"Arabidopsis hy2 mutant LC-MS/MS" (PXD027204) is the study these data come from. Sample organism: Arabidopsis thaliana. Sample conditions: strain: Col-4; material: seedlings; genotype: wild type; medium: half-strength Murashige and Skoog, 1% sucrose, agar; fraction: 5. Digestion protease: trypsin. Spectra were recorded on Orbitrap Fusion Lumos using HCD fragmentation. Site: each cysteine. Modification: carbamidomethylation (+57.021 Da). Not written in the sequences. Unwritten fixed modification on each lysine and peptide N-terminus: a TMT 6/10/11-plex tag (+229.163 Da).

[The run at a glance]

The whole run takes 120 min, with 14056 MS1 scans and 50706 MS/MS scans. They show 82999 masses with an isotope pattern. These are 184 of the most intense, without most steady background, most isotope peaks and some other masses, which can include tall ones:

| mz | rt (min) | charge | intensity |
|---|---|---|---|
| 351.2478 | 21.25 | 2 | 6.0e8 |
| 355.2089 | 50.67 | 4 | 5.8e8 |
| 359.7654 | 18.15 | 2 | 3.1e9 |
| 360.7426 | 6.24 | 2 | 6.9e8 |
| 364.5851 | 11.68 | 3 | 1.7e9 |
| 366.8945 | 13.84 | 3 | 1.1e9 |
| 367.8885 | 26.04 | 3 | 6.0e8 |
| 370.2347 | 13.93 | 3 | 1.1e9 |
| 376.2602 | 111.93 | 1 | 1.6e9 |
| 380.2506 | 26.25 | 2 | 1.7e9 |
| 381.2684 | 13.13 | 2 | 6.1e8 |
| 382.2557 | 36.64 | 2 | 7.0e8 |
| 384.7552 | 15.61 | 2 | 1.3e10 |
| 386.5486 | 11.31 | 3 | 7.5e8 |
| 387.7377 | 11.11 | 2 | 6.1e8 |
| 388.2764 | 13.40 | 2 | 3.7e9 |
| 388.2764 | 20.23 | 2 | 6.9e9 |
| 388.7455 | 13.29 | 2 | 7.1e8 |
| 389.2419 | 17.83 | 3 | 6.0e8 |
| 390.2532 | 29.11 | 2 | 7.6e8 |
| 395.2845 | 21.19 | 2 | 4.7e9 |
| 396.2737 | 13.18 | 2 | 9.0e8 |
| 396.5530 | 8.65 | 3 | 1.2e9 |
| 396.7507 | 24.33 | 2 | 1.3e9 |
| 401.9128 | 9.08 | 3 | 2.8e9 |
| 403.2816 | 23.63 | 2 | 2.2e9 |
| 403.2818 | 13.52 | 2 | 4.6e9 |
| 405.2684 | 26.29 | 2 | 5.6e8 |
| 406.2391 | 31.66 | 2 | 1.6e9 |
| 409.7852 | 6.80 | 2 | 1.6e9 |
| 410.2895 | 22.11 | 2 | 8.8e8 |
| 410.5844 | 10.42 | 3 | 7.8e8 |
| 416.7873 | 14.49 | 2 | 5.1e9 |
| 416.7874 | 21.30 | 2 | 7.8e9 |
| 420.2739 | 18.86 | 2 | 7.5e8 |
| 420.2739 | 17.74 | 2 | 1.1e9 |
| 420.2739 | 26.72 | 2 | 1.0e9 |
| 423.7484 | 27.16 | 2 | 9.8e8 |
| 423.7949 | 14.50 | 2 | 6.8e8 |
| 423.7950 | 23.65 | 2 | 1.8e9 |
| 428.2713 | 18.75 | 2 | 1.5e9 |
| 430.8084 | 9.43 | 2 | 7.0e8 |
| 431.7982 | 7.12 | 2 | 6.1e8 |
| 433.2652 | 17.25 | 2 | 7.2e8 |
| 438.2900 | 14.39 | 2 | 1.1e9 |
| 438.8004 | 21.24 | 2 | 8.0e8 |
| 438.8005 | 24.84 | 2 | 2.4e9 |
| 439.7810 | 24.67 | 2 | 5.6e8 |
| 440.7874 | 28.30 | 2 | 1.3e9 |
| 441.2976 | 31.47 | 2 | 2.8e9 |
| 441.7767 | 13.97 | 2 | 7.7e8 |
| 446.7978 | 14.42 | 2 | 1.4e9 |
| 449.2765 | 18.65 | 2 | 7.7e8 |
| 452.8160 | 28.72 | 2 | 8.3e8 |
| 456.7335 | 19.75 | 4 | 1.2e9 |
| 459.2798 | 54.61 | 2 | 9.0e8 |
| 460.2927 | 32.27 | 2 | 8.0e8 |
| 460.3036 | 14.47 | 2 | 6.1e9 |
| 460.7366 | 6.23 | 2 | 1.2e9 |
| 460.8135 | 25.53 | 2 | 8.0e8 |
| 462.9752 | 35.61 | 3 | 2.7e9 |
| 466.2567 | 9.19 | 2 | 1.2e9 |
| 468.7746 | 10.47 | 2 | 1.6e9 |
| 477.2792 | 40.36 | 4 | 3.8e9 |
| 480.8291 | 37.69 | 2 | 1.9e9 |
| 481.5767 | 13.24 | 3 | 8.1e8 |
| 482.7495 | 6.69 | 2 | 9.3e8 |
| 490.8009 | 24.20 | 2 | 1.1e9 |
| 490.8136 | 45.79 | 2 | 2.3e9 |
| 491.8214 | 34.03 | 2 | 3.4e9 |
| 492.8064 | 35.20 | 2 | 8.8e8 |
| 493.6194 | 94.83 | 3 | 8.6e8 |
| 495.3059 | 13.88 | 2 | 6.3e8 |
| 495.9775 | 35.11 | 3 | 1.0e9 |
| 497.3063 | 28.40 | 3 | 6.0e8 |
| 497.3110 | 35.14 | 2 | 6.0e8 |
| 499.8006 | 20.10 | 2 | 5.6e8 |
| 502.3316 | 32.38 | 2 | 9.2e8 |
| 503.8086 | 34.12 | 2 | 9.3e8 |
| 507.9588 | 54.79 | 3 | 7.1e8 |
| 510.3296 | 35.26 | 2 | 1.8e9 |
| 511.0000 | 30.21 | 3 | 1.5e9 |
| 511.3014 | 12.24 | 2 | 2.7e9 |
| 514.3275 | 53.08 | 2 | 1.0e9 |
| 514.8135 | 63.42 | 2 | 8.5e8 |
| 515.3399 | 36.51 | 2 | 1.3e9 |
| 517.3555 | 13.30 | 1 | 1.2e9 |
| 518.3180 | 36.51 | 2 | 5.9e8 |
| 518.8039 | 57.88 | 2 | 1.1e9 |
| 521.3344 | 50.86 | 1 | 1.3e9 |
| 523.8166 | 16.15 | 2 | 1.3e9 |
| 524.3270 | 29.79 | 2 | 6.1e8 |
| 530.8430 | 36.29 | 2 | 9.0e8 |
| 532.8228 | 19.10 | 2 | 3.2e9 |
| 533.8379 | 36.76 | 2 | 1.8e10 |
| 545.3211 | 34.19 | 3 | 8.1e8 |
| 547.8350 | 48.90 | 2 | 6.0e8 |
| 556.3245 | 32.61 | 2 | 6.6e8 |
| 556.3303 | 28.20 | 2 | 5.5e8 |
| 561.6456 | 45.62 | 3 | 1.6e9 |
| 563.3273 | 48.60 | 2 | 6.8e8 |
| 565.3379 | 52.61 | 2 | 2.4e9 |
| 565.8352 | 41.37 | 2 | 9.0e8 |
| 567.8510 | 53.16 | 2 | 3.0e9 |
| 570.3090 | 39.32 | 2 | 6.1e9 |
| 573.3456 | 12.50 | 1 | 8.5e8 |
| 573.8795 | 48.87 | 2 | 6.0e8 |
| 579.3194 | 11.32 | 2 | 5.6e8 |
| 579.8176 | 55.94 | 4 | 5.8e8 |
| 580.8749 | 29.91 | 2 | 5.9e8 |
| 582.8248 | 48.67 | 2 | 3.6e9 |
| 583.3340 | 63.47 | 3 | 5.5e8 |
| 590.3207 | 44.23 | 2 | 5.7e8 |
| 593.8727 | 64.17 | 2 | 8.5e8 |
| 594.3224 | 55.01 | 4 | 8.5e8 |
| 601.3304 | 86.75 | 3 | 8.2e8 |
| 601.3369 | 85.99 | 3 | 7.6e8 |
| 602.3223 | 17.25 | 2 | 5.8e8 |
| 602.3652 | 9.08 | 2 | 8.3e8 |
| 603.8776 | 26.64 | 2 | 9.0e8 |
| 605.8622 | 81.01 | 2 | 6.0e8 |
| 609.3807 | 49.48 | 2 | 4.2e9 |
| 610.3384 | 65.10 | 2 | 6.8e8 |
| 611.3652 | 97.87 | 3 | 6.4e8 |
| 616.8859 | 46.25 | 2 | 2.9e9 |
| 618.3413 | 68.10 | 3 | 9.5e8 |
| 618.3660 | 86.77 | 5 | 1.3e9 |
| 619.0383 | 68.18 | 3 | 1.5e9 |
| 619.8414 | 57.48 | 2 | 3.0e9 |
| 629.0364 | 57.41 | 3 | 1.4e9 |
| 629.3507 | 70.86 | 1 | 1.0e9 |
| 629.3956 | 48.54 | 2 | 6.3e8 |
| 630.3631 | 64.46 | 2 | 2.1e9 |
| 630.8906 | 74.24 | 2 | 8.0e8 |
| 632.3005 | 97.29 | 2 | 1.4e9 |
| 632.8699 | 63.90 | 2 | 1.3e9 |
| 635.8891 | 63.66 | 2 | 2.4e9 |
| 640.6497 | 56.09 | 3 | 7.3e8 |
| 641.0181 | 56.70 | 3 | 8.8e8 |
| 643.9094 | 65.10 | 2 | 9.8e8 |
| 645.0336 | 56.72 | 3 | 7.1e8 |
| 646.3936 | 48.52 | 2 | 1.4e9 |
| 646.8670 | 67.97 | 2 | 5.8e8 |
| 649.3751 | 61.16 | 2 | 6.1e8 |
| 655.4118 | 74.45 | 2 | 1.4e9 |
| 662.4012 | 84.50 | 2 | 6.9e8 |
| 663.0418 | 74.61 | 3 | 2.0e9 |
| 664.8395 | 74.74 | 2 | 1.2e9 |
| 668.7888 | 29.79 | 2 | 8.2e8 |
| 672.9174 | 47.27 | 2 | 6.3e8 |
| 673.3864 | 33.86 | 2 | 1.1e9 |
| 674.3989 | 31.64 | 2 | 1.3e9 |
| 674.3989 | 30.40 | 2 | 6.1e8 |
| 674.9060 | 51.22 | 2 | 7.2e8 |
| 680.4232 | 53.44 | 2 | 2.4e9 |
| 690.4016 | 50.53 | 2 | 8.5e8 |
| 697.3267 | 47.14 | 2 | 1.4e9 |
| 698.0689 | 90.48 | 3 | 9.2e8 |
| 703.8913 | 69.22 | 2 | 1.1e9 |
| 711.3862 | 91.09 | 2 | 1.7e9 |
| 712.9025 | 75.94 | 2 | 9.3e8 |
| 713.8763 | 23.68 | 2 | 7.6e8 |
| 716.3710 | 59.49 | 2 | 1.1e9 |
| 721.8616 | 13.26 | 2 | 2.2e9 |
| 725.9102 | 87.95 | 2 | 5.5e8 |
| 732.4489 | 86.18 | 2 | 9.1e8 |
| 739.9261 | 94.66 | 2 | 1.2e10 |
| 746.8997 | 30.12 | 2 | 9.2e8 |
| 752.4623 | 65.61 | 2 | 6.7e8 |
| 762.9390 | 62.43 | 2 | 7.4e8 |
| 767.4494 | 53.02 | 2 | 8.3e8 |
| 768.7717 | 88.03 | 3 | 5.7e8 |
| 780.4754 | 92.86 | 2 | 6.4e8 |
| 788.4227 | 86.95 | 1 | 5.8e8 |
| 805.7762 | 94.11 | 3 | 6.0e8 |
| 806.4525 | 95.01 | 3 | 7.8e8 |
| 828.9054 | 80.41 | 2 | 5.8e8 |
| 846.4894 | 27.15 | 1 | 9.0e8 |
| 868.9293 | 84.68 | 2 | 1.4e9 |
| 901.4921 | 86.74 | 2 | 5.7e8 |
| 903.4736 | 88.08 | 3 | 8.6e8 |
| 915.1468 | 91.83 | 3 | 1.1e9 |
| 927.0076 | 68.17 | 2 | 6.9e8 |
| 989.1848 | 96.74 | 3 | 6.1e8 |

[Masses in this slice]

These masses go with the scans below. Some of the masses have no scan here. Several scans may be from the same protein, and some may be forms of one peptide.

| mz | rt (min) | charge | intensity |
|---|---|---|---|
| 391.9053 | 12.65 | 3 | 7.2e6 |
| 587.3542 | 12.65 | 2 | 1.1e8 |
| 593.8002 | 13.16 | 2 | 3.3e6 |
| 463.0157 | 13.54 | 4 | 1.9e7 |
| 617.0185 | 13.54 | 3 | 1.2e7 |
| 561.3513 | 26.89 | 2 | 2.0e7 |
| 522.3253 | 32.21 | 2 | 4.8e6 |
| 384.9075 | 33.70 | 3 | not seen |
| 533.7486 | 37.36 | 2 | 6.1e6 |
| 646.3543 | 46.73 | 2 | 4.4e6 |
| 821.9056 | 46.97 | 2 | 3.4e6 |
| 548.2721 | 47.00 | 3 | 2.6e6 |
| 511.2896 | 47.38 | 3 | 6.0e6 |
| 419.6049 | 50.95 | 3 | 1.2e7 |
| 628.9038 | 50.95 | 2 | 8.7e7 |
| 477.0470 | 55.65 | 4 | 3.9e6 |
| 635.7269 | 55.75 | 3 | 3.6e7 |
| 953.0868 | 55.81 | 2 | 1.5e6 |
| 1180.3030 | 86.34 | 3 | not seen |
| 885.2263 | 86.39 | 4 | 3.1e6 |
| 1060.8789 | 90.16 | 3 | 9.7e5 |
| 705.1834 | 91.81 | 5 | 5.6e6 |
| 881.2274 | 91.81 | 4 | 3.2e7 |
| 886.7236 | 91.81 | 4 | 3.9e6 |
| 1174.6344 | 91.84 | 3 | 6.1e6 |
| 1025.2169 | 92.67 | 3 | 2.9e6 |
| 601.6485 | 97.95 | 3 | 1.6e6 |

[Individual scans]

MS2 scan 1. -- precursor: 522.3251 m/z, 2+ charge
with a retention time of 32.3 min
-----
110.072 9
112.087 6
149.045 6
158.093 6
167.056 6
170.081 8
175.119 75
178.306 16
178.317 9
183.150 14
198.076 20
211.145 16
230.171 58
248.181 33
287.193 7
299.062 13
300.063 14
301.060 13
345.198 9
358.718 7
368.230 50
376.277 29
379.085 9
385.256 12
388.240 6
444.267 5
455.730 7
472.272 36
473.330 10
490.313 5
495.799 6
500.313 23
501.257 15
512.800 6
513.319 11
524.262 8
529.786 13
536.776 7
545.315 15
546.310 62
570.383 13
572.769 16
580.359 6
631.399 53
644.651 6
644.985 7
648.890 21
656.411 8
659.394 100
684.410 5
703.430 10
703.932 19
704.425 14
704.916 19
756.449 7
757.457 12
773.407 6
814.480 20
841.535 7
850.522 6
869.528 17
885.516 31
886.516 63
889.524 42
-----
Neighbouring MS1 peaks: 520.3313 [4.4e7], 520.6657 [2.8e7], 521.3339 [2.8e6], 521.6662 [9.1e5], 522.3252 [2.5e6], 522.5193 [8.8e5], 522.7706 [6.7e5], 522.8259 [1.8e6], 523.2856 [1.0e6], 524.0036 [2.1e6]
Proposed peptide: GTTGIPIR
Reliability: 99%
Protein: Probable LRR receptor-like serine/threonine-protein kinase At1g07650 (At1g07650, C0LGE0)
Peaks accounted for: immonium R-NH3 112.09; y1-NH3 158.09; y1 175.12; cleaved tag 230.17; b1 287.19; y3-NH3 368.23; y3 385.26; b2 388.24; precursor-H2O²⁺ 513.32; b4 546.31; a5 631.40; y6 656.41; b5 659.39; b6 756.45; y7 757.46; a7 841.54; b7 869.53

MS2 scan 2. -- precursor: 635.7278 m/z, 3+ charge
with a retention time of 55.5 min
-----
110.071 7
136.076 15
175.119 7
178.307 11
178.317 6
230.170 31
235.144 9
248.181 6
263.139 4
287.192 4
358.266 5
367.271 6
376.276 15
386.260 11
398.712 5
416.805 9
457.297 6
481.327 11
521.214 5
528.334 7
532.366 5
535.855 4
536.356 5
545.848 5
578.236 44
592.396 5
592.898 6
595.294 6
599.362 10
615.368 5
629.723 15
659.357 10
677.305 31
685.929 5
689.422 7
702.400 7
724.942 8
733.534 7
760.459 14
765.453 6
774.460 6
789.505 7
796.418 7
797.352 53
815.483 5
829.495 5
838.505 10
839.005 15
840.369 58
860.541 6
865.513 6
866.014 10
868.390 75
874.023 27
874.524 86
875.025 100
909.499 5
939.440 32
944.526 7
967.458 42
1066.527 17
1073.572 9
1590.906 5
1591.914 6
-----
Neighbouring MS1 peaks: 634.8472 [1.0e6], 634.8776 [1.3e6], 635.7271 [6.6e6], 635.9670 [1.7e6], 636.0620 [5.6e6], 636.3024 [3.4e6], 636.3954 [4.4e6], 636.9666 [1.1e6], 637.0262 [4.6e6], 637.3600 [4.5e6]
Proposed peptide: GVAASSLEEVKK
Reliability: 99%
Protein: Succinate--CoA ligase [ADP-forming] subunit beta, mitochondrial (At2g20420, O82662)
Peaks accounted for: cleaved tag 230.17; b1 287.19; a2 358.27; y2²⁺ 367.27; y1 376.28; b2 386.26; y3²⁺ 416.81; b3 457.30; y4²⁺ 481.33; b4 528.33; y5²⁺ 545.85; b5 615.37; precursor-H2O³⁺ 629.72; y8²⁺ 689.42; b6 702.40; y9²⁺ 724.94; y2 733.53; y10²⁺ 760.46; b11²⁺ 765.45; b7 815.48; b8 944.53; b9 1073.57

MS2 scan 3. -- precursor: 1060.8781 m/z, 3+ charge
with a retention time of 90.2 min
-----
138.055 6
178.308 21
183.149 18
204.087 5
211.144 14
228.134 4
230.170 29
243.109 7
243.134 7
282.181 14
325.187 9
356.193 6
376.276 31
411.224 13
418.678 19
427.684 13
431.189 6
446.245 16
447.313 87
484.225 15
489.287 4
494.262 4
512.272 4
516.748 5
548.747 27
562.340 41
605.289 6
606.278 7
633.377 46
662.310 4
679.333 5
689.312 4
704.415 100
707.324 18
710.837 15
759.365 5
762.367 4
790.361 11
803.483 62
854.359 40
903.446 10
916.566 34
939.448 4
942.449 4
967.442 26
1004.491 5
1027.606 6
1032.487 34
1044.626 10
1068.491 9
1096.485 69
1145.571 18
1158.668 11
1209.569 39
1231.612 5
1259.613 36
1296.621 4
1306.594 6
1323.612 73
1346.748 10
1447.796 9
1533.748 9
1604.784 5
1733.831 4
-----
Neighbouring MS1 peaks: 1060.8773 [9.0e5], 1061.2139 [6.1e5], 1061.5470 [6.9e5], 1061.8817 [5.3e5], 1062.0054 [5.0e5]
Proposed peptide: TDCTM[Oxidation]LEINPLAETSTNQLVAADAK
Reliability: 99%
Protein: Succinate--CoA ligase [ADP-forming] subunit beta, mitochondrial (At2g20420, O82662)
Peaks accounted for: int. PL-CO 183.15; int. PL 211.14; int. IN 228.13; cleaved tag 230.17; int. NQ 243.11; int. LE 243.13; int. PLA 282.18; int. INP 325.19; int. NQL 356.19; y1 376.28; int. PLAE 411.22; int. STNQ 431.19; b2 446.25; y2 447.31; int. PLAET 512.27; y3 562.34; b3 606.28; y4 633.38; a4 679.33; b4-H2O 689.31; y5 704.42; b4 707.32; b5-CH4SO 790.36; y6 803.48; b5 854.36; b6-CH4SO 903.45; y7 916.57; a6 939.45; b6 967.44; y8-NH3 1027.61; b7-CH4SO 1032.49; y8 1044.63; a7 1068.49; b7 1096.49; b8-CH4SO 1145.57; y9 1158.67; b8 1209.57; b9-CH4SO 1259.61; b9-NH3 1306.59; b9 1323.61; y11 1346.75; y12 1447.80; b11 1533.75; b12 1604.78; b13 1733.83

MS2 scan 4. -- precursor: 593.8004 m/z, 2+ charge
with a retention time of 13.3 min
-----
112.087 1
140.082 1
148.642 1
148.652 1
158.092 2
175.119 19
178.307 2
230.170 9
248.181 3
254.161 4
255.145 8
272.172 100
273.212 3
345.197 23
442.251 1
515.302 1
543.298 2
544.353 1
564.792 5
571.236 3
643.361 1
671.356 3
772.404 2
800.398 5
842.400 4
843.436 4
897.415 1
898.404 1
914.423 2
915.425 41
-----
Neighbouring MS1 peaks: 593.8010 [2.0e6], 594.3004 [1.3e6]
Proposed peptide: DPTQEDPR
Reliability: 99%
Protein: Succinate--CoA ligase [ADP-forming] subunit beta, mitochondrial (At2g20420, O82662)
Peaks accounted for: immonium R-NH3 112.09; y1-NH3 158.09; y1 175.12; cleaved tag 230.17; y2-H2O 254.16; y2-NH3 255.15; y2 272.17; b1 345.20; b2 442.25; a3 515.30; b3 543.30; int. PTQED 571.24; a4 643.36; b4 671.36; a5 772.40; b5 800.40; y7 842.40; b6-H2O 897.42; b6-NH3 898.40; b6 915.43

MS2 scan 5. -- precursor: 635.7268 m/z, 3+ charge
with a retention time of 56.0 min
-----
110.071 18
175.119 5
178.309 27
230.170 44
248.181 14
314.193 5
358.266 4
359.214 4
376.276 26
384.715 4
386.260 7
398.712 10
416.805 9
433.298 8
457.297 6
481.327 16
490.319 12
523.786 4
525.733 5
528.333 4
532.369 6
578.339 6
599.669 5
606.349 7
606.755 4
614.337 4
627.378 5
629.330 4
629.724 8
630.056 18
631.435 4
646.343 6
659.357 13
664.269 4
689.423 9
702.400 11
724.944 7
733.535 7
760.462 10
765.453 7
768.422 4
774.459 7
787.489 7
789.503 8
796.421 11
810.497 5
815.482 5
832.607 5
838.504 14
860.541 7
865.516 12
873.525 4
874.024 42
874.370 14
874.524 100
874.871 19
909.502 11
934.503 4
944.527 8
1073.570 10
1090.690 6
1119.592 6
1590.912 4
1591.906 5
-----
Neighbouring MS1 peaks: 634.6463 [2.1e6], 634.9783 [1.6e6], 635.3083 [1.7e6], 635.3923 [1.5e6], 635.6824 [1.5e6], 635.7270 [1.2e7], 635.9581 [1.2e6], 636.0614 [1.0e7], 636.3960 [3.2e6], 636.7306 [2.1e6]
The same precursor as scan 2. The peaks in common include that scan's b11²⁺, y1, y2, y3²⁺, y4²⁺, y8²⁺, y9²⁺ and y10²⁺.
Proposed peptide: GVAASSLEEVKK
Reliability: 99%
Protein: Succinate--CoA ligase [ADP-forming] subunit beta, mitochondrial (At2g20420, O82662)
Peaks accounted for: cleaved tag 230.17; a2 358.27; y1 376.28; b2 386.26; y3²⁺ 416.81; b3 457.30; y4²⁺ 481.33; b4 528.33; precursor-H2O³⁺ 629.72; precursor-NH3³⁺ 630.06; y8²⁺ 689.42; b6 702.40; y9²⁺ 724.94; y2 733.54; y10²⁺ 760.46; b11²⁺ 765.45; a7 787.49; b7 815.48; y3 832.61; b8 944.53; b9 1073.57; y5 1090.69

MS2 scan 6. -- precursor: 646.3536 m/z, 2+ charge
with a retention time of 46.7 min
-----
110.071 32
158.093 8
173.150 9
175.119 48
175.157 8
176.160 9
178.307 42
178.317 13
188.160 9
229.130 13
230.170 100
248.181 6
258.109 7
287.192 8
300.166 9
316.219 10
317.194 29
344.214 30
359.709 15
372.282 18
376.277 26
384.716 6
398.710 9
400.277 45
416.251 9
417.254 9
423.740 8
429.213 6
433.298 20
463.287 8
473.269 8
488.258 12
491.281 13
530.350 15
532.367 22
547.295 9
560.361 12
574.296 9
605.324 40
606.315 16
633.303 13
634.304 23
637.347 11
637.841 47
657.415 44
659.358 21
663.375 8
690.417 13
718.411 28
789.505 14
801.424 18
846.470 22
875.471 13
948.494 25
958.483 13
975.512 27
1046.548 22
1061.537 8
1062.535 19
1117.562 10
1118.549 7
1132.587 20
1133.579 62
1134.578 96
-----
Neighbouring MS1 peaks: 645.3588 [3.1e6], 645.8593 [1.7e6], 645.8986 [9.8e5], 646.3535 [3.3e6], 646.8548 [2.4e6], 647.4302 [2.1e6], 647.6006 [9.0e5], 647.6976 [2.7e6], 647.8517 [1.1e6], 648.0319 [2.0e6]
Proposed peptide: NFNIQEAAR
Reliability: 99%
Protein: Probable LRR receptor-like serine/threonine-protein kinase At1g07650 (At1g07650, C0LGE0)
Peaks accounted for: y1-NH3 158.09; y1 175.12; y2-NH3 229.13; cleaved tag 230.17; y3-NH3 300.17; a1 316.22; y3 317.19; b1 344.21; y4-NH3 429.21; a2 463.29; b2-H2O 473.27; b2 491.28; y5 574.30; b3 605.32; precursor-H2O²⁺ 637.35; precursor-NH3²⁺ 637.84; a4 690.42; b4 718.41; y7 801.42; b5 846.47; y8 948.49; b6-NH3 958.48; b6 975.51; b7 1046.55

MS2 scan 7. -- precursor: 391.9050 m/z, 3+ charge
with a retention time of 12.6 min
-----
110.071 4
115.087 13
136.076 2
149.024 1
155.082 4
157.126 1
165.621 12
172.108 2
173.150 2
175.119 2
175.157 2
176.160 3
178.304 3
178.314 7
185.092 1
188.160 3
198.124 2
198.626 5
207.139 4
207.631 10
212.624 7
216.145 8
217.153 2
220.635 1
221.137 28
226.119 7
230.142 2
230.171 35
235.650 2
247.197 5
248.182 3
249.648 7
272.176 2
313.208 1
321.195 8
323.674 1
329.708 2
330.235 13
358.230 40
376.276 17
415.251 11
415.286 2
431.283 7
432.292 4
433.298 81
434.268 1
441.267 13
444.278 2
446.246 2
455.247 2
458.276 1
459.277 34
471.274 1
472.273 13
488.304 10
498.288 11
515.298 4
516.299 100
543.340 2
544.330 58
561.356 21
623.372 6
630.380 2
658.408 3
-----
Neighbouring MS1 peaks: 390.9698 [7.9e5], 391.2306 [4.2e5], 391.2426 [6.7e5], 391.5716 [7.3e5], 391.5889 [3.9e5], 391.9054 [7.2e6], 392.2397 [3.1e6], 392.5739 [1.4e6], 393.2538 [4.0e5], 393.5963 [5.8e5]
Proposed peptide: QTGPQGK
Reliability: 99%
Protein: Succinate--CoA ligase [ADP-forming] subunit beta, mitochondrial (At2g20420, O82662)
Peaks accounted for: int. GP 155.08; int. PQ-CO 198.12; y2²⁺ 217.15; int. PQ 226.12; cleaved tag 230.17; y4-NH3²⁺ 321.20; y4²⁺ 329.71; a1 330.24; b1 358.23; y1 376.28; y2-H2O 415.29; a2 431.28; y2 433.30; b2-H2O 441.27; b2 459.28; a3 488.30; b3-H2O 498.29; b3 516.30; y3-NH3 544.33; y3 561.36; y4 658.41

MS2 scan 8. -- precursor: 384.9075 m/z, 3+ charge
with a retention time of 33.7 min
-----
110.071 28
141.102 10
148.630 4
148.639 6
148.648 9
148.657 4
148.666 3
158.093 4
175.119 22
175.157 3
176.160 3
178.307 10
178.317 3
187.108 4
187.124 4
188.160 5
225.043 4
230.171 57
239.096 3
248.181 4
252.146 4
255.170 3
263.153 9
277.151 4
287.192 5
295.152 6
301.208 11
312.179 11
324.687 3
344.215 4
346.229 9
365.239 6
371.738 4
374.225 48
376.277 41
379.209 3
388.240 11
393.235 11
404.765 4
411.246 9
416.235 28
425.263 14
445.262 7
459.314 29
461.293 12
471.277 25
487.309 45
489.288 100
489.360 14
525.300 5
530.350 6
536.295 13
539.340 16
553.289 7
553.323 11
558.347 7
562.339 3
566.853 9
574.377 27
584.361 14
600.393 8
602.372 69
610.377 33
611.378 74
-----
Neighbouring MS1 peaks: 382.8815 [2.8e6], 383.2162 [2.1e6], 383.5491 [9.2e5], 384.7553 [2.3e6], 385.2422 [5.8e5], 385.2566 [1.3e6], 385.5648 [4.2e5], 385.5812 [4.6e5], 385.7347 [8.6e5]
Proposed peptide: GSIIQIHR
Reliability: 95%
Protein: MraZ (MQD22.16, F4KIY2)
Peaks accounted for: immonium H 110.07; y1-NH3 158.09; y1 175.12; cleaved tag 230.17; b1 287.19; y2-NH3 295.15; y2 312.18; a2 346.23; b2 374.23; int. QIH 379.21; y3 425.26; a3 459.31; b3 487.31; y4-NH3 536.30; y4 553.32; b4 600.39

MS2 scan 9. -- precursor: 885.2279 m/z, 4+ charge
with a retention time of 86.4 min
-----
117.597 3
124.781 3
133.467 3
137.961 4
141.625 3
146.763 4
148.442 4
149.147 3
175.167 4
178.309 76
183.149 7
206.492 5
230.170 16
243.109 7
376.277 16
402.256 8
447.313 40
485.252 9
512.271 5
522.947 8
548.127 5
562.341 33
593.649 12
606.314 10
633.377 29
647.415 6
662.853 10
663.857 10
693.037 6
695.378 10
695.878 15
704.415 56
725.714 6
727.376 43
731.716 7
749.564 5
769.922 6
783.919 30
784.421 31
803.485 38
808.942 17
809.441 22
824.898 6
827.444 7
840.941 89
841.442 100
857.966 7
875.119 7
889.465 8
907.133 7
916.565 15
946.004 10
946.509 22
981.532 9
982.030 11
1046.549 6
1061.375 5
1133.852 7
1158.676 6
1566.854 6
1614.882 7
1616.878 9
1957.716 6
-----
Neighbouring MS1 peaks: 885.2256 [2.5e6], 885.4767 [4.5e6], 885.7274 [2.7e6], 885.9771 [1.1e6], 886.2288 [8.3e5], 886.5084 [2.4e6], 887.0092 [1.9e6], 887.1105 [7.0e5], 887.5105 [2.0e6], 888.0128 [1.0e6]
Relative to scan 3, the neutral mass is about 357.27 Da heavier. Shared peaks include that scan's y1, y2, y3, y4, y5, y6, y7 and y9.
Proposed peptide: KTDCTM[Oxidation]LEINPLAETSTNQLVAADAK
Reliability: 99%
Protein: Succinate--CoA ligase [ADP-forming] subunit beta, mitochondrial (At2g20420, O82662)
Peaks accounted for: cleaved tag 230.17; int. NQ 243.11; y1 376.28; b3²⁺ 402.26; y2 447.31; int. PLAET 512.27; y3 562.34; b6²⁺ 606.31; y4 633.38; b7²⁺ 662.85; y5 704.42; b8²⁺ 727.38; b9²⁺ 783.92; b9²⁺ M+1 784.42; y6 803.49; b10²⁺ 840.94; b10²⁺ M+1 841.44; b11²⁺ 889.47; y7 916.57; b12²⁺ 946.00; b4-NH3 946.51; b13²⁺ 981.53; b13²⁺ M+1 982.03; y9 1158.68; b10-CH4SO 1616.88

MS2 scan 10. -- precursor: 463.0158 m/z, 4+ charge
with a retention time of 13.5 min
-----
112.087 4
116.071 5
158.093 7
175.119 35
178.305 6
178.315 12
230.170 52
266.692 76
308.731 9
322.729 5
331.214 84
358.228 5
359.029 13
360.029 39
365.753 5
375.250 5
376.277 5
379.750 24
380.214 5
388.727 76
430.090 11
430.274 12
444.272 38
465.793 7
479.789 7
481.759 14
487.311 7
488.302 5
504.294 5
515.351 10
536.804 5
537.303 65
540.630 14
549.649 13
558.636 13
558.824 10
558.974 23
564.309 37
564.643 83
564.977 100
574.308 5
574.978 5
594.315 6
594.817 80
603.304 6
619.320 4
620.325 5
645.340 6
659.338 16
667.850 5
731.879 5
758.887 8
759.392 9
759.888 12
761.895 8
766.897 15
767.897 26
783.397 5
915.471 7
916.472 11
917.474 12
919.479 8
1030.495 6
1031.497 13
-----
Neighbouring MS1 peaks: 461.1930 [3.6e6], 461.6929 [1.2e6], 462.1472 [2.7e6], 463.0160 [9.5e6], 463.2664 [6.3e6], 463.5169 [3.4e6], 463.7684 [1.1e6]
Proposed peptide: GKNEADDEKR
Reliability: 99%
Protein: Eukaryotic translation initiation factor 4C (At2g04520, A0A178VW73)
Peaks accounted for: immonium R-NH3 112.09; y1-NH3 158.09; y1 175.12; cleaved tag 230.17; y2²⁺ 266.69; b2²⁺ 322.73; y3²⁺ 331.21; b3²⁺ 379.75; y4-NH3²⁺ 380.21; y4²⁺ 388.73; b4²⁺ 444.27; b5²⁺ 479.79; y6²⁺ 481.76; int. EK 487.31; y2-NH3 515.35; b6²⁺ 537.30; b7²⁺ 594.82; y8²⁺ 603.30; b8²⁺ 659.34

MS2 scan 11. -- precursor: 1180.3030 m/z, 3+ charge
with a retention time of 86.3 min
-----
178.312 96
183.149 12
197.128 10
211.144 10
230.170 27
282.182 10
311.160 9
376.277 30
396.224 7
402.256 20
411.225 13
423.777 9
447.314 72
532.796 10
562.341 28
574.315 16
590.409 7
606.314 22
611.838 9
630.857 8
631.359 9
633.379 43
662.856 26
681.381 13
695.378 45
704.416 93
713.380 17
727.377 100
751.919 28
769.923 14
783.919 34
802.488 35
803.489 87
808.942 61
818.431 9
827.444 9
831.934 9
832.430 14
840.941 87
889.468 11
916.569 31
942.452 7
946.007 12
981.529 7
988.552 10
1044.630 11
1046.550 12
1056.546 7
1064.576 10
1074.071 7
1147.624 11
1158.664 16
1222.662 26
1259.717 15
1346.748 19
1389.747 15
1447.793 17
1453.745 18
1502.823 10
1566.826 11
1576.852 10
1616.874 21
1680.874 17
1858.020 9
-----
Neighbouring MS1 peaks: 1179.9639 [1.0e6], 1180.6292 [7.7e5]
Proposed peptide: KTDCTM[Oxidation]LEINPLAETSTNQLVAADAK isolated at M+1
Reliability: 99%
Protein: Succinate--CoA ligase [ADP-forming] subunit beta, mitochondrial (At2g20420, O82662)
Peaks accounted for: int. PL-CO 183.15; int. PL 211.14; cleaved tag 230.17; int. PLA 282.18; y1 376.28; int. NPLA 396.22; b3²⁺ 402.26; int. PLAE 411.23; y2 447.31; b5²⁺ 532.80; y3 562.34; b6²⁺ 606.31; y4 633.38; b7²⁺ 662.86; y5 704.42; b8²⁺ 727.38; b9²⁺ 783.92; b10-H2O²⁺ 831.93; b10-NH3²⁺ 832.43; b10²⁺ 840.94; b11²⁺ 889.47; y7 916.57; b12²⁺ 946.01; b13²⁺ 981.53; y8 1044.63; b5 1064.58; b6-CH4SO 1147.62; y9 1158.66; y10 1259.72; y11 1346.75; b8-CH4SO 1389.75; y12 1447.79; b8 1453.75; b9-CH4SO 1502.82; b9 1566.83; y13 1576.85; b10-CH4SO 1616.87; b10 1680.87; y16 1858.02

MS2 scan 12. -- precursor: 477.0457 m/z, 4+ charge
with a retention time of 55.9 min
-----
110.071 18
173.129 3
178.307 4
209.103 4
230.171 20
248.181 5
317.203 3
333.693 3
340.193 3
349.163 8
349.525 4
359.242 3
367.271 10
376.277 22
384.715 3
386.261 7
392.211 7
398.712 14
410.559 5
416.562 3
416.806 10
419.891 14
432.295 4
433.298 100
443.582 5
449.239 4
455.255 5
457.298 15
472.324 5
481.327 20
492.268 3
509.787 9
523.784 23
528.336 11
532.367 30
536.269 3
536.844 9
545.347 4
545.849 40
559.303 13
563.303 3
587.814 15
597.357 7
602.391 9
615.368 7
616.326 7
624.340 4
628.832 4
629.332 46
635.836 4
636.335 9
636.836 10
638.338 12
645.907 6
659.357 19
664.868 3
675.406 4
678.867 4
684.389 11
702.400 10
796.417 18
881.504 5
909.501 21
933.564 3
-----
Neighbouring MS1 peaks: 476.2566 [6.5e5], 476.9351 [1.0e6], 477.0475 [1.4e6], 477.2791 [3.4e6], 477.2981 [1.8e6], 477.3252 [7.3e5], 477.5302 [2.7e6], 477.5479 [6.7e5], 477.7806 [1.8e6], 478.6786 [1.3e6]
Same neutral mass as scan 5, at another charge and at about the same time. Shared peaks include scan 5's b2, b3, b4, b6, y1, y3²⁺ and y4²⁺.
Proposed peptide: GVAASSLEEVKK
Reliability: 99%
Protein: Succinate--CoA ligase [ADP-forming] subunit beta, mitochondrial (At2g20420, O82662)
Peaks accounted for: cleaved tag 230.17; y2²⁺ 367.27; y1 376.28; b2 386.26; y3²⁺ 416.81; b3 457.30; y4-H2O²⁺ 472.32; y4²⁺ 481.33; b4 528.34; y5-H2O²⁺ 536.84; y5²⁺ 545.85; b5-H2O 597.36; y6²⁺ 602.39; b5 615.37; y7²⁺ 645.91; b6-H2O 684.39; b6 702.40
Probable second peptide in the scan: LSGGDHIHAGTVVGK/4 at m/z 477.28, with y2 433.30; y3 532.37; b5 659.36; b6 796.42; b7 909.50

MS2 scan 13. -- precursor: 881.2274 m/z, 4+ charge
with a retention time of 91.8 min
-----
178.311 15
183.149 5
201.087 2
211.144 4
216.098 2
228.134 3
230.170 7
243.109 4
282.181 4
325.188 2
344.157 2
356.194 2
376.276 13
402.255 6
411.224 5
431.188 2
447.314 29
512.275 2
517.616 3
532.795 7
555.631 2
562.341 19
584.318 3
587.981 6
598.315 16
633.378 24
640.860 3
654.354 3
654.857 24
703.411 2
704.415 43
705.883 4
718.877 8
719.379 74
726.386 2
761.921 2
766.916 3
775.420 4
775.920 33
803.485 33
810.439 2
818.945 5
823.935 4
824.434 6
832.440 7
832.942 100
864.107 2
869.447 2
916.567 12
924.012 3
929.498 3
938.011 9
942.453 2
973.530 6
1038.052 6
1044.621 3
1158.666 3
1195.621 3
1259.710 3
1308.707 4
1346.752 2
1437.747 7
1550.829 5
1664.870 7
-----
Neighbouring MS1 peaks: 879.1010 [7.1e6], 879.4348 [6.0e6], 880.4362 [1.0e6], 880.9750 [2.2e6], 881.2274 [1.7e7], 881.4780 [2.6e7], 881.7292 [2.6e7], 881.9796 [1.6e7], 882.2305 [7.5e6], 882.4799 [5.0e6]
Relative to scan 9, this peptide measures about 16.00 Da lighter. Shared peaks include that scan's y1, y2, y3, y4, y5, y6, y7 and y9. Moved by the same mass, divided by the ion's charge: scan 9's b6²⁺ to 598.32, b7²⁺ to 654.86, b8²⁺ to 719.38, b9²⁺ to 775.92, b10²⁺ to 832.94.
Proposed peptide: KTDCTMLEINPLAETSTNQLVAADAK
Reliability: 99%
Protein: Succinate--CoA ligase [ADP-forming] subunit beta, mitochondrial (At2g20420, O82662)
Peaks accounted for: int. PL-CO 183.15; int. AE 201.09; int. PL 211.14; int. TN 216.10; int. IN 228.13; cleaved tag 230.17; int. NQ 243.11; int. PLA 282.18; int. INP 325.19; int. TNQ 344.16; int. NQL 356.19; y1 376.28; b3²⁺ 402.26; int. PLAE 411.22; int. STNQ 431.19; y2 447.31; int. PLAET 512.28; b5²⁺ 532.80; y3 562.34; b6²⁺ 598.32; y4 633.38; b7²⁺ 654.86; y5 704.42; b8²⁺ 719.38; b9-H2O²⁺ 766.92; b9²⁺ 775.92; y6 803.49; b10-H2O²⁺ 823.94; b10-H2O²⁺ M+1 824.43; b10²⁺ 832.94; y7 916.57; b12²⁺ 938.01; b13²⁺ 973.53; b14²⁺ 1038.05; y8 1044.62; y9 1158.67; b6 1195.62; y10 1259.71; b7 1308.71; y11 1346.75; b8 1437.75; b9 1550.83; b10 1664.87

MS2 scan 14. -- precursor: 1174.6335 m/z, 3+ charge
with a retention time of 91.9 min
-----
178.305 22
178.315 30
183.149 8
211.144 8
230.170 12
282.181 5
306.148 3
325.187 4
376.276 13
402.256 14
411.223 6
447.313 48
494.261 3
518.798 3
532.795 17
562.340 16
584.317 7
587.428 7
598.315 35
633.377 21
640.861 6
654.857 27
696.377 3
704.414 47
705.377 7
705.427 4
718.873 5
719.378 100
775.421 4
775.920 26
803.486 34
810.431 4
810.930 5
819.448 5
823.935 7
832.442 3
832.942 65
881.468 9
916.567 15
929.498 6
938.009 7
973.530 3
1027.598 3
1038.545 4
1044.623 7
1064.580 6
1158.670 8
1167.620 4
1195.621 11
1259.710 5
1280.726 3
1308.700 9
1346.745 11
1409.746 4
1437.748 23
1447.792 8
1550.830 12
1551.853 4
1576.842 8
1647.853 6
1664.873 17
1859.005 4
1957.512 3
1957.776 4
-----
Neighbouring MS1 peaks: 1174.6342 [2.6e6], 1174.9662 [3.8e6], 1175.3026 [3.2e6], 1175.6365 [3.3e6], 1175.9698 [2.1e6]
The same neutral mass as scan 13, at another charge and at about the same time. The peaks in common include scan 13's y4, y5, y6, y7, y8, y9, y10 and y11.
Proposed peptide: KTDCTMLEINPLAETSTNQLVAADAK
Reliability: 99%
Protein: Succinate--CoA ligase [ADP-forming] subunit beta, mitochondrial (At2g20420, O82662)
Peaks accounted for: int. PL-CO 183.15; int. PL 211.14; cleaved tag 230.17; int. PLA 282.18; int. INP 325.19; y1 376.28; b3²⁺ 402.26; int. PLAE 411.22; y2 447.31; b5²⁺ 532.80; y3 562.34; b1 587.43; b6²⁺ 598.32; y4 633.38; b7²⁺ 654.86; y5 704.41; b8²⁺ 719.38; b9²⁺ 775.92; y6 803.49; b10-H2O²⁺ 823.94; b10²⁺ 832.94; b11²⁺ 881.47; y7 916.57; b12²⁺ 938.01; b13²⁺ 973.53; y8-NH3 1027.60; y8 1044.62; b5 1064.58; y9 1158.67; a6 1167.62; b6 1195.62; y10 1259.71; b7 1308.70; y11 1346.75; b21²⁺ 1409.75; b8 1437.75; y12 1447.79; b9 1550.83; y13 1576.84; b10 1664.87

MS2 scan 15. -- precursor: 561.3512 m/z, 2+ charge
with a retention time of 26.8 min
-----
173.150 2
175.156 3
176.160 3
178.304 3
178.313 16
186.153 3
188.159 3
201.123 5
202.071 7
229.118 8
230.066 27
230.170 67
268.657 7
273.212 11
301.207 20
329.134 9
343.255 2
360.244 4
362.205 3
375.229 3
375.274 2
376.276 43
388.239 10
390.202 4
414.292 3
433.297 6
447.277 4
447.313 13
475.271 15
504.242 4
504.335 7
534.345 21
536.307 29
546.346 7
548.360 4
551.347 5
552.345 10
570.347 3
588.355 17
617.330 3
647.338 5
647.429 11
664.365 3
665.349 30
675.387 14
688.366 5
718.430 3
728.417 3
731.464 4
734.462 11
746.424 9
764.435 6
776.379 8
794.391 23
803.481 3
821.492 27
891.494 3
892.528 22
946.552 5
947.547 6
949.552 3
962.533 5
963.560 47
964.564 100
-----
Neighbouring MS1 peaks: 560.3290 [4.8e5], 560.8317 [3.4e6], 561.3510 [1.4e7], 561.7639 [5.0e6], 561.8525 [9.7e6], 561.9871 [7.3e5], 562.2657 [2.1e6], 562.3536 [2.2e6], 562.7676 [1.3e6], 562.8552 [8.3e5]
Proposed peptide: ASSLSAK
Reliability: 99%
Protein: Probable pectate lyase 8 (At3g07010, Q9M8Z8) (or a close relative)
Peaks accounted for: cleaved tag 230.17; a1 273.21; b1 301.21; a2 360.24; y1 376.28; b2 388.24; a3 447.28; y2 447.31; b3 475.27; y3 534.35; precursor-H2O²⁺ 552.35; b4-H2O 570.35; b4 588.36; y4 647.43; b5 675.39; a6 718.43; b6-H2O 728.42; y5 734.46; b6 746.42; y6-H2O 803.48; y6 821.49

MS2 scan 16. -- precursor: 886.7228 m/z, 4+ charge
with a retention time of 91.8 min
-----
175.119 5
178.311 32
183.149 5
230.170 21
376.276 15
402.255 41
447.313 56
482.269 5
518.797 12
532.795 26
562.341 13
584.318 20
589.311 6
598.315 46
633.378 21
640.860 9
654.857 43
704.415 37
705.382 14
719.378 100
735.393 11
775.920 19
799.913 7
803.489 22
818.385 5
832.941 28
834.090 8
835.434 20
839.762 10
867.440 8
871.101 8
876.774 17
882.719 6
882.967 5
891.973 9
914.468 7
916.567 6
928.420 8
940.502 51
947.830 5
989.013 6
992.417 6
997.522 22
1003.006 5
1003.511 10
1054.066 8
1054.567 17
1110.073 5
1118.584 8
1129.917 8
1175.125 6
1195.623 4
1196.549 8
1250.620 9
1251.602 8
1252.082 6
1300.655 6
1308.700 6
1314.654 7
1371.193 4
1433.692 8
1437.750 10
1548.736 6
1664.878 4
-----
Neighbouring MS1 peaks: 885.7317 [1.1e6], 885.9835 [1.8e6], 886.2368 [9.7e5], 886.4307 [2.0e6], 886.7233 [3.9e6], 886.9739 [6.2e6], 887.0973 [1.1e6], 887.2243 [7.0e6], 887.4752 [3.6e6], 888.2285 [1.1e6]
Relative to scan 13, the neutral mass is about 21.98 Da heavier. Recurring here: scan 13's b10, b10²⁺, y1, y2, y3, y4, y5 and y7.
Proposed peptide: KTDCTMLEINPLAETSTNQLVAADAK plus a sodium ion in place of a proton (+21.982 Da), site not determined
Reliability: 90%
Protein: Succinate--CoA ligase [ADP-forming] subunit beta, mitochondrial (At2g20420, O82662)
Peaks accounted for: cleaved tag 230.17; y1 376.28; b3²⁺ 402.26; y2 447.31; b4²⁺ 482.27; b5²⁺ 532.80; y3 562.34; b6-H2O²⁺ 589.31; b6²⁺ 598.32; y4 633.38; b7²⁺ 654.86; y5 704.42; b8²⁺ 719.38; b9²⁺ 775.92; y13²⁺ 799.91; b10²⁺ 832.94; y14²⁺ 835.43; y15-H2O²⁺ 882.97; y15²⁺ 891.97; y7 916.57; y16²⁺ 940.50; y17-NH3²⁺ 989.01; y17²⁺ 997.52; y18²⁺ 1054.07; y18²⁺ M+1 1054.57; y19-NH3²⁺ 1110.07; y19²⁺ 1118.58; y20²⁺ 1175.13; b6 1195.62; b18²⁺ 1250.62; b7 1308.70; b19²⁺ 1314.65; b20²⁺ 1371.19; b8 1437.75; b10 1664.88

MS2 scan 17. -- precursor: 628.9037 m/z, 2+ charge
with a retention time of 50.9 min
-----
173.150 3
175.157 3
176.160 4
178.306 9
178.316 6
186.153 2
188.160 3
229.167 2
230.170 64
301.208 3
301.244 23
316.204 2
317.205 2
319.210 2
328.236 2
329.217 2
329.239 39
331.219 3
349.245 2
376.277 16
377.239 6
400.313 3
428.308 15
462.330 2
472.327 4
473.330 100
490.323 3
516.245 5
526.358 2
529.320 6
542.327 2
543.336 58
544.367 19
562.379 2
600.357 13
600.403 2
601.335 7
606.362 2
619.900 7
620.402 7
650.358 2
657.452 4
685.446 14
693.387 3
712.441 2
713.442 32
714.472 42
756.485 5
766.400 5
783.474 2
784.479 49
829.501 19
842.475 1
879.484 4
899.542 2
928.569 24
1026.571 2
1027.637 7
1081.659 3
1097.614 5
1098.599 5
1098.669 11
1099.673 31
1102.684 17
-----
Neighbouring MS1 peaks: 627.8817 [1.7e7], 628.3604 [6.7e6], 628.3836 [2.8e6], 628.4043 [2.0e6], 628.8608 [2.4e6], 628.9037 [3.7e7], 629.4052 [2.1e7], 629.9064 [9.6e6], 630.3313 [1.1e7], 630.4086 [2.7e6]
Proposed peptide: VVDGLAPK
Reliability: 99%
Protein: Succinate--CoA ligase [ADP-forming] subunit beta, mitochondrial (At2g20420, O82662)
Peaks accounted for: cleaved tag 230.17; a1 301.24; b1 329.24; y1 376.28; a2 400.31; b2 428.31; y2 473.33; y3-H2O 526.36; b3 543.34; y3 544.37; b4 600.36; precursor-H2O²⁺ 619.90; precursor-H2O²⁺ M+1 620.40; y4 657.45; a5 685.45; b5 713.44; y5 714.47; a6 756.49; b6 784.48; y6 829.50; y7 928.57

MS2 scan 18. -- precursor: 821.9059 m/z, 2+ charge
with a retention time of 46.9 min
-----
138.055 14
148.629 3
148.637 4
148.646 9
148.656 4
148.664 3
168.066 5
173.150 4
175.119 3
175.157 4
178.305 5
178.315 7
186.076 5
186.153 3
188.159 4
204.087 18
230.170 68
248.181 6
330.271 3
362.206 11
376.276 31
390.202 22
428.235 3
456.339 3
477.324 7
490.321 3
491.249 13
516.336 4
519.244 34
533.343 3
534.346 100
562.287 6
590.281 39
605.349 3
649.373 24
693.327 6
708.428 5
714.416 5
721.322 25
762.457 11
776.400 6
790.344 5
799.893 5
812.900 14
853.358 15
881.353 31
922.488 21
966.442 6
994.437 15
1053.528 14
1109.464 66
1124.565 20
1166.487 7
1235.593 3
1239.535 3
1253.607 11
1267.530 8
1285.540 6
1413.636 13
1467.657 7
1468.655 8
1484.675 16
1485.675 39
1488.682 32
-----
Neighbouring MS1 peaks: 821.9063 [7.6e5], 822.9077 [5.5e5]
Proposed peptide: CEAMCIDGTK
Reliability: 99%
Protein: Eukaryotic translation initiation factor 4C (At2g04520, A0A178VW73)
Peaks accounted for: cleaved tag 230.17; a1 362.21; y1 376.28; b1 390.20; y2 477.32; a2 491.25; y3-H2O 516.34; b2 519.24; y3 534.35; a3 562.29; b3 590.28; y4 649.37; a4 693.33; b4 721.32; y5 762.46; precursor-H2O²⁺ 812.90; a5 853.36; b5 881.35; y6 922.49; a6 966.44; b6 994.44; y7 1053.53; b7 1109.46; y8 1124.57; b8 1166.49; y9-H2O 1235.59; a9 1239.54; y9 1253.61; b9 1267.53

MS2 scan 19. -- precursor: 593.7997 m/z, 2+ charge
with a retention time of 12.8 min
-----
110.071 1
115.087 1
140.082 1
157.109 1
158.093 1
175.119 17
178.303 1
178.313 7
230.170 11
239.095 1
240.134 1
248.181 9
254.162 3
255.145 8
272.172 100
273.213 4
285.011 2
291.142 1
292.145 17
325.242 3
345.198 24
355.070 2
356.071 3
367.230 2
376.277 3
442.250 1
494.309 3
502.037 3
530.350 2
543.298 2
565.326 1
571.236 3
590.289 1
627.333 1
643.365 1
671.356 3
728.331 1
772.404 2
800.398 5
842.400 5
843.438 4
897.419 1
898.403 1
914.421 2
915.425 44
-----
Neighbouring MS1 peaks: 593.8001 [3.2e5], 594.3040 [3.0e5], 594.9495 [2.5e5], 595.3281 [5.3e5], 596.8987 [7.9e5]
The same precursor as scan 4. The peaks in common include scan 4's b2, b3, b4, b5, b6, y1, y2 and y7.
Proposed peptide: DPTQEDPR
Reliability: 99%
Protein: Succinate--CoA ligase [ADP-forming] subunit beta, mitochondrial (At2g20420, O82662)
Peaks accounted for: y1-H2O 157.11; y1-NH3 158.09; y1 175.12; cleaved tag 230.17; y2-H2O 254.16; y2-NH3 255.15; y2 272.17; b1 345.20; b2 442.25; b3 543.30; int. PTQED 571.24; a4 643.37; b4 671.36; a5 772.40; b5 800.40; y7 842.40; b6-H2O 897.42; b6-NH3 898.40; b6 915.43

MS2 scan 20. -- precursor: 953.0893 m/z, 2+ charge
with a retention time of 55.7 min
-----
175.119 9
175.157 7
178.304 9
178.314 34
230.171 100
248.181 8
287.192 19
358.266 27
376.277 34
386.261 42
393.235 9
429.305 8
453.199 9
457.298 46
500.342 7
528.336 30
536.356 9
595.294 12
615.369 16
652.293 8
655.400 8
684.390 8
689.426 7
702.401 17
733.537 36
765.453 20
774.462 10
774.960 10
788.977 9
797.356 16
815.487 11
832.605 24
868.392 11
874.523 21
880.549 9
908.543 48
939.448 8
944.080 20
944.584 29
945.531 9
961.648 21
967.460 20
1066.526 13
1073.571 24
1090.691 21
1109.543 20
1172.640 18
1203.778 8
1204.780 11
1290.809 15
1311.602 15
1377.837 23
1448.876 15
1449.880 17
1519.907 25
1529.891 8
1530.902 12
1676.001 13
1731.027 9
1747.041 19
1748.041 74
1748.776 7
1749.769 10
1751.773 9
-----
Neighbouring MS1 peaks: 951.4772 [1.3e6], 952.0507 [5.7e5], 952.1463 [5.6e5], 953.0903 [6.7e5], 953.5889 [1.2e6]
The same neutral mass as scan 2, at another charge and at about the same time. Recurring here: scan 2's b5, b6, b7, b9, b11²⁺, y1, y2 and y8²⁺.
Proposed peptide: GVAASSLEEVKK
Reliability: 99%
Protein: Succinate--CoA ligase [ADP-forming] subunit beta, mitochondrial (At2g20420, O82662)
Peaks accounted for: cleaved tag 230.17; b1 287.19; a2 358.27; y1 376.28; b2 386.26; a3 429.31; b3 457.30; a4 500.34; b4 528.34; b5 615.37; b6-H2O 684.39; y8²⁺ 689.43; b6 702.40; y2 733.54; b11²⁺ 765.45; b7 815.49; y3 832.61; precursor-H2O²⁺ 944.08; precursor-H2O²⁺ M+1 944.58; y4 961.65; b9 1073.57; y5 1090.69; b10 1172.64; y6 1203.78; y6 M+1 1204.78; y7 1290.81; y8 1377.84; y9 1448.88; y9 M+1 1449.88; y10 1519.91; b11 1529.89; b11 M+1 1530.90

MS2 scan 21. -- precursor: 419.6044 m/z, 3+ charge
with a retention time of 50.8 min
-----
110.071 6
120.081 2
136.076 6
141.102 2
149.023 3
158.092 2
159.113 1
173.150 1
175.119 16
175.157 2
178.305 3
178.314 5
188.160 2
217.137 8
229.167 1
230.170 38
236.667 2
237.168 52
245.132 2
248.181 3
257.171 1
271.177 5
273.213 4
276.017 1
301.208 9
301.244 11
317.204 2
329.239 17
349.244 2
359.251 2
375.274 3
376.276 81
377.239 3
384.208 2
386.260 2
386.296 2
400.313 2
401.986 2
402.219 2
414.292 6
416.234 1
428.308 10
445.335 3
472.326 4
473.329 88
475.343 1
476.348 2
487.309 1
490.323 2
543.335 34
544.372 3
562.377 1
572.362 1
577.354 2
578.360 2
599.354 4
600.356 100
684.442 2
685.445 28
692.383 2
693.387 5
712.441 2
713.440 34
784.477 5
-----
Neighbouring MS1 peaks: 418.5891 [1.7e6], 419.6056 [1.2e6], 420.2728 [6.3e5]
The same neutral mass as scan 17, in a different charge state and at about the same time. Recurring here: scan 17's b2, b3, b4, b5, b6, y1, y2 and y3.
Proposed peptide: VVDGLAPK
Reliability: 99%
Protein: Succinate--CoA ligase [ADP-forming] subunit beta, mitochondrial (At2g20420, O82662)
Peaks accounted for: cleaved tag 230.17; y2²⁺ 237.17; a1 301.24; b1 329.24; y1-NH3 359.25; y1 376.28; a2 400.31; b2 428.31; y2 473.33; b3 543.34; y3 544.37; a4 572.36; b4 600.36; a5 685.45; b5 713.44; b6 784.48

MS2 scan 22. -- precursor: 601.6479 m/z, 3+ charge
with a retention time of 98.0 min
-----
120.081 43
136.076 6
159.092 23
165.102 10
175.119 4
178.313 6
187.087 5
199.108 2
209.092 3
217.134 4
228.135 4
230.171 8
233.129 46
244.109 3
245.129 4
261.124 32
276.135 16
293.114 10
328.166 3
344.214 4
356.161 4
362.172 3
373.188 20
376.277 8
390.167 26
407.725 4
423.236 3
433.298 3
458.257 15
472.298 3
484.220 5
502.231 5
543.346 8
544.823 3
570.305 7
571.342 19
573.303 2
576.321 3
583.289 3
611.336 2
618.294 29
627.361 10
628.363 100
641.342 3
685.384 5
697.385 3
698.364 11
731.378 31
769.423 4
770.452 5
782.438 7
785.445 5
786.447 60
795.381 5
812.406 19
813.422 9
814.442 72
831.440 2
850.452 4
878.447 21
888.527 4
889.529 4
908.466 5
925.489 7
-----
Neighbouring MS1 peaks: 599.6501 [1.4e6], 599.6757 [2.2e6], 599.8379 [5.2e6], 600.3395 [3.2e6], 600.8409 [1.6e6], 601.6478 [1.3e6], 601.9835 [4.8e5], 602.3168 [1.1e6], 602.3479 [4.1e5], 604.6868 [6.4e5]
Proposed peptide: SEGDLFLNGAFFTR
Reliability: 99%
Protein: Probable pectate lyase 8 (At3g07010, Q9M8Z8) (or a close relative)
Peaks accounted for: immonium F 120.08; y1 175.12; cleaved tag 230.17; int. GAF 276.14; y3 423.24; y4 570.31; b4 618.29; y5 641.34; y6 698.36; b5 731.38; y7-NH3 795.38; y7 812.41; a6 850.45; b6 878.45; y8-NH3 908.47; y8 925.49

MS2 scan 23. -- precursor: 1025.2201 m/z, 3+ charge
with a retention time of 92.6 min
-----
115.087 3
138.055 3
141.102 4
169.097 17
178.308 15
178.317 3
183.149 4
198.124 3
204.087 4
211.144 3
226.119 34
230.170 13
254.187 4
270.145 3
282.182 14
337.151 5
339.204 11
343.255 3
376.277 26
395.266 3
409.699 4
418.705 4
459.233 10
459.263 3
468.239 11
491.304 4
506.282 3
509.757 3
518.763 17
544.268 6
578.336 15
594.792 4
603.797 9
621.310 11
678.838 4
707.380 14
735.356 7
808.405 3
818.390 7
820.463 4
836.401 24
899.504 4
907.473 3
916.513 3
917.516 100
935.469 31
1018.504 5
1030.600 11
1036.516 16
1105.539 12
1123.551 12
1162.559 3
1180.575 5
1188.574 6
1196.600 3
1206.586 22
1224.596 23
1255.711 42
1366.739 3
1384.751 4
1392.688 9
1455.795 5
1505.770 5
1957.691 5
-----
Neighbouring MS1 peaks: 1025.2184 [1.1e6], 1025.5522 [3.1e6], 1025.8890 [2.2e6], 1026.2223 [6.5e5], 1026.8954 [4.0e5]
Proposed peptide: FEDNTVTSTPAIIAEPQIPIESDK
Reliability: 99%
Protein: Transcription factor BIM2 (BIM2, Q9CAA4)
Peaks accounted for: int. PA-CO 141.10; int. PA 169.10; int. IP-CO 183.15; int. PQ-CO 198.12; int. IP 211.14; int. PQ 226.12; cleaved tag 230.17; int. TPA 270.15; int. PAI 282.18; int. PQI 339.20; y1 376.28; int. PAII 395.27; y6²⁺ 459.26; y2 491.30; b2 506.28; y3 578.34; b3 621.31; y4 707.38; b4 735.36; a5 808.41; b5-H2O 818.39; y5 820.46; b5 836.40; y6-H2O 899.50; a6 907.47; y6 917.52; b6 935.47; b7-H2O 1018.50; y7 1030.60; b7 1036.52; b8-H2O 1105.54; b8 1123.55; a9 1196.60; b9-H2O 1206.59; b9 1224.60; y9 1255.71; y10-H2O 1366.74; y10 1384.75; b11 1392.69; y11 1455.80; b12 1505.77

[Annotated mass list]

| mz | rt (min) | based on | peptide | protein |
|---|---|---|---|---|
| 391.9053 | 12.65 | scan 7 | QTGPQGK | At2g20420 |
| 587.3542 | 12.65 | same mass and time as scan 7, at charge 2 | QTGPQGK | At2g20420 |
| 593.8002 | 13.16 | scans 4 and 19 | DPTQEDPR | At2g20420 |
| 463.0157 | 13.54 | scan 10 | GKNEADDEKR | Eukaryotic translation initiation factor 4C (A0A178VW73) |
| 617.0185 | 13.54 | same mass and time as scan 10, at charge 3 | GKNEADDEKR | Eukaryotic translation initiation factor 4C (A0A178VW73) |
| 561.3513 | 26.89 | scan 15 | ASSLSAK | At3g07010 (or a close relative) |
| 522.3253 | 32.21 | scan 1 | GTTGIPIR | At1g07650 |
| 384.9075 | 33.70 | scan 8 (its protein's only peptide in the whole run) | GSIIQIHR | MQD22.16 (rests on one peptide) |
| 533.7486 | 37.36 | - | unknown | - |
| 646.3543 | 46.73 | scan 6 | NFNIQEAAR | At1g07650 |
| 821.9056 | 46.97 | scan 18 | CEAMCIDGTK | Eukaryotic translation initiation factor 4C (A0A178VW73) |
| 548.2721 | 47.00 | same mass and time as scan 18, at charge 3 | CEAMCIDGTK | Eukaryotic translation initiation factor 4C (A0A178VW73) |
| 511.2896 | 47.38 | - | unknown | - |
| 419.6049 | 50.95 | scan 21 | VVDGLAPK | At2g20420 |
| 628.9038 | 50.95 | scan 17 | VVDGLAPK | At2g20420 |
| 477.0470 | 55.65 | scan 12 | GVAASSLEEVKK | At2g20420 |
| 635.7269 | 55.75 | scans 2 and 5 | GVAASSLEEVKK | At2g20420 |
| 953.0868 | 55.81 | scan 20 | GVAASSLEEVKK | At2g20420 |
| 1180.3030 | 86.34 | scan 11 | KTDCTM[Oxidation]LEINPLAETSTNQLVAADAK isolated at M+1 | At2g20420 |
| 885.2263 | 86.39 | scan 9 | KTDCTM[Oxidation]LEINPLAETSTNQLVAADAK | At2g20420 |
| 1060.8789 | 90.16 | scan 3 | TDCTM[Oxidation]LEINPLAETSTNQLVAADAK | At2g20420 |
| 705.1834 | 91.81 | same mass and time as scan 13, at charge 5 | KTDCTMLEINPLAETSTNQLVAADAK | At2g20420 |
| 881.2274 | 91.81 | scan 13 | KTDCTMLEINPLAETSTNQLVAADAK | At2g20420 |
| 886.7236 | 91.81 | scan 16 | KTDCTMLEINPLAETSTNQLVAADAK + a sodium ion in place of a proton (+21.982 Da) (site open) | At2g20420 |
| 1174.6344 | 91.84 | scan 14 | KTDCTMLEINPLAETSTNQLVAADAK | At2g20420 |
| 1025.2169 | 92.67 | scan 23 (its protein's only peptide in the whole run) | FEDNTVTSTPAIIAEPQIPIESDK | BIM2 (rests on one peptide) |
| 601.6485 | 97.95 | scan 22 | SEGDLFLNGAFFTR | At3g07010 (or a close relative) |

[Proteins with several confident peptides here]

- Scans 1 and 6: 2 peptides of Probable LRR receptor-like serine/threonine-protein kinase At1g07650 (At1g07650, C0LGE0). These scans cover residues 549-557 and 586-593 of its 1014 residues.
- Scans 2, 3, 4, 5, 7, 9, 11, 12, 13, 14, 16, 17, 19, 20 and 21: 6 peptides of Succinate--CoA ligase [ADP-forming] subunit beta, mitochondrial (At2g20420, O82662). These scans cover residues 48-59, 119-125, 197-204, 224-249 and 268-275 of its 421 residues.
- Scans 10 and 18: 2 peptides of Eukaryotic translation initiation factor 4C (At2g04520, A0A178VW73). These scans cover residues 15-24 and 47-56 of its 145 residues.
- Scans 15 and 22: 2 peptides of Probable pectate lyase 8 (At3g07010, Q9M8Z8). These scans cover residues 362-375 and 387-393 of its 416 residues. Each could also come from a close relative.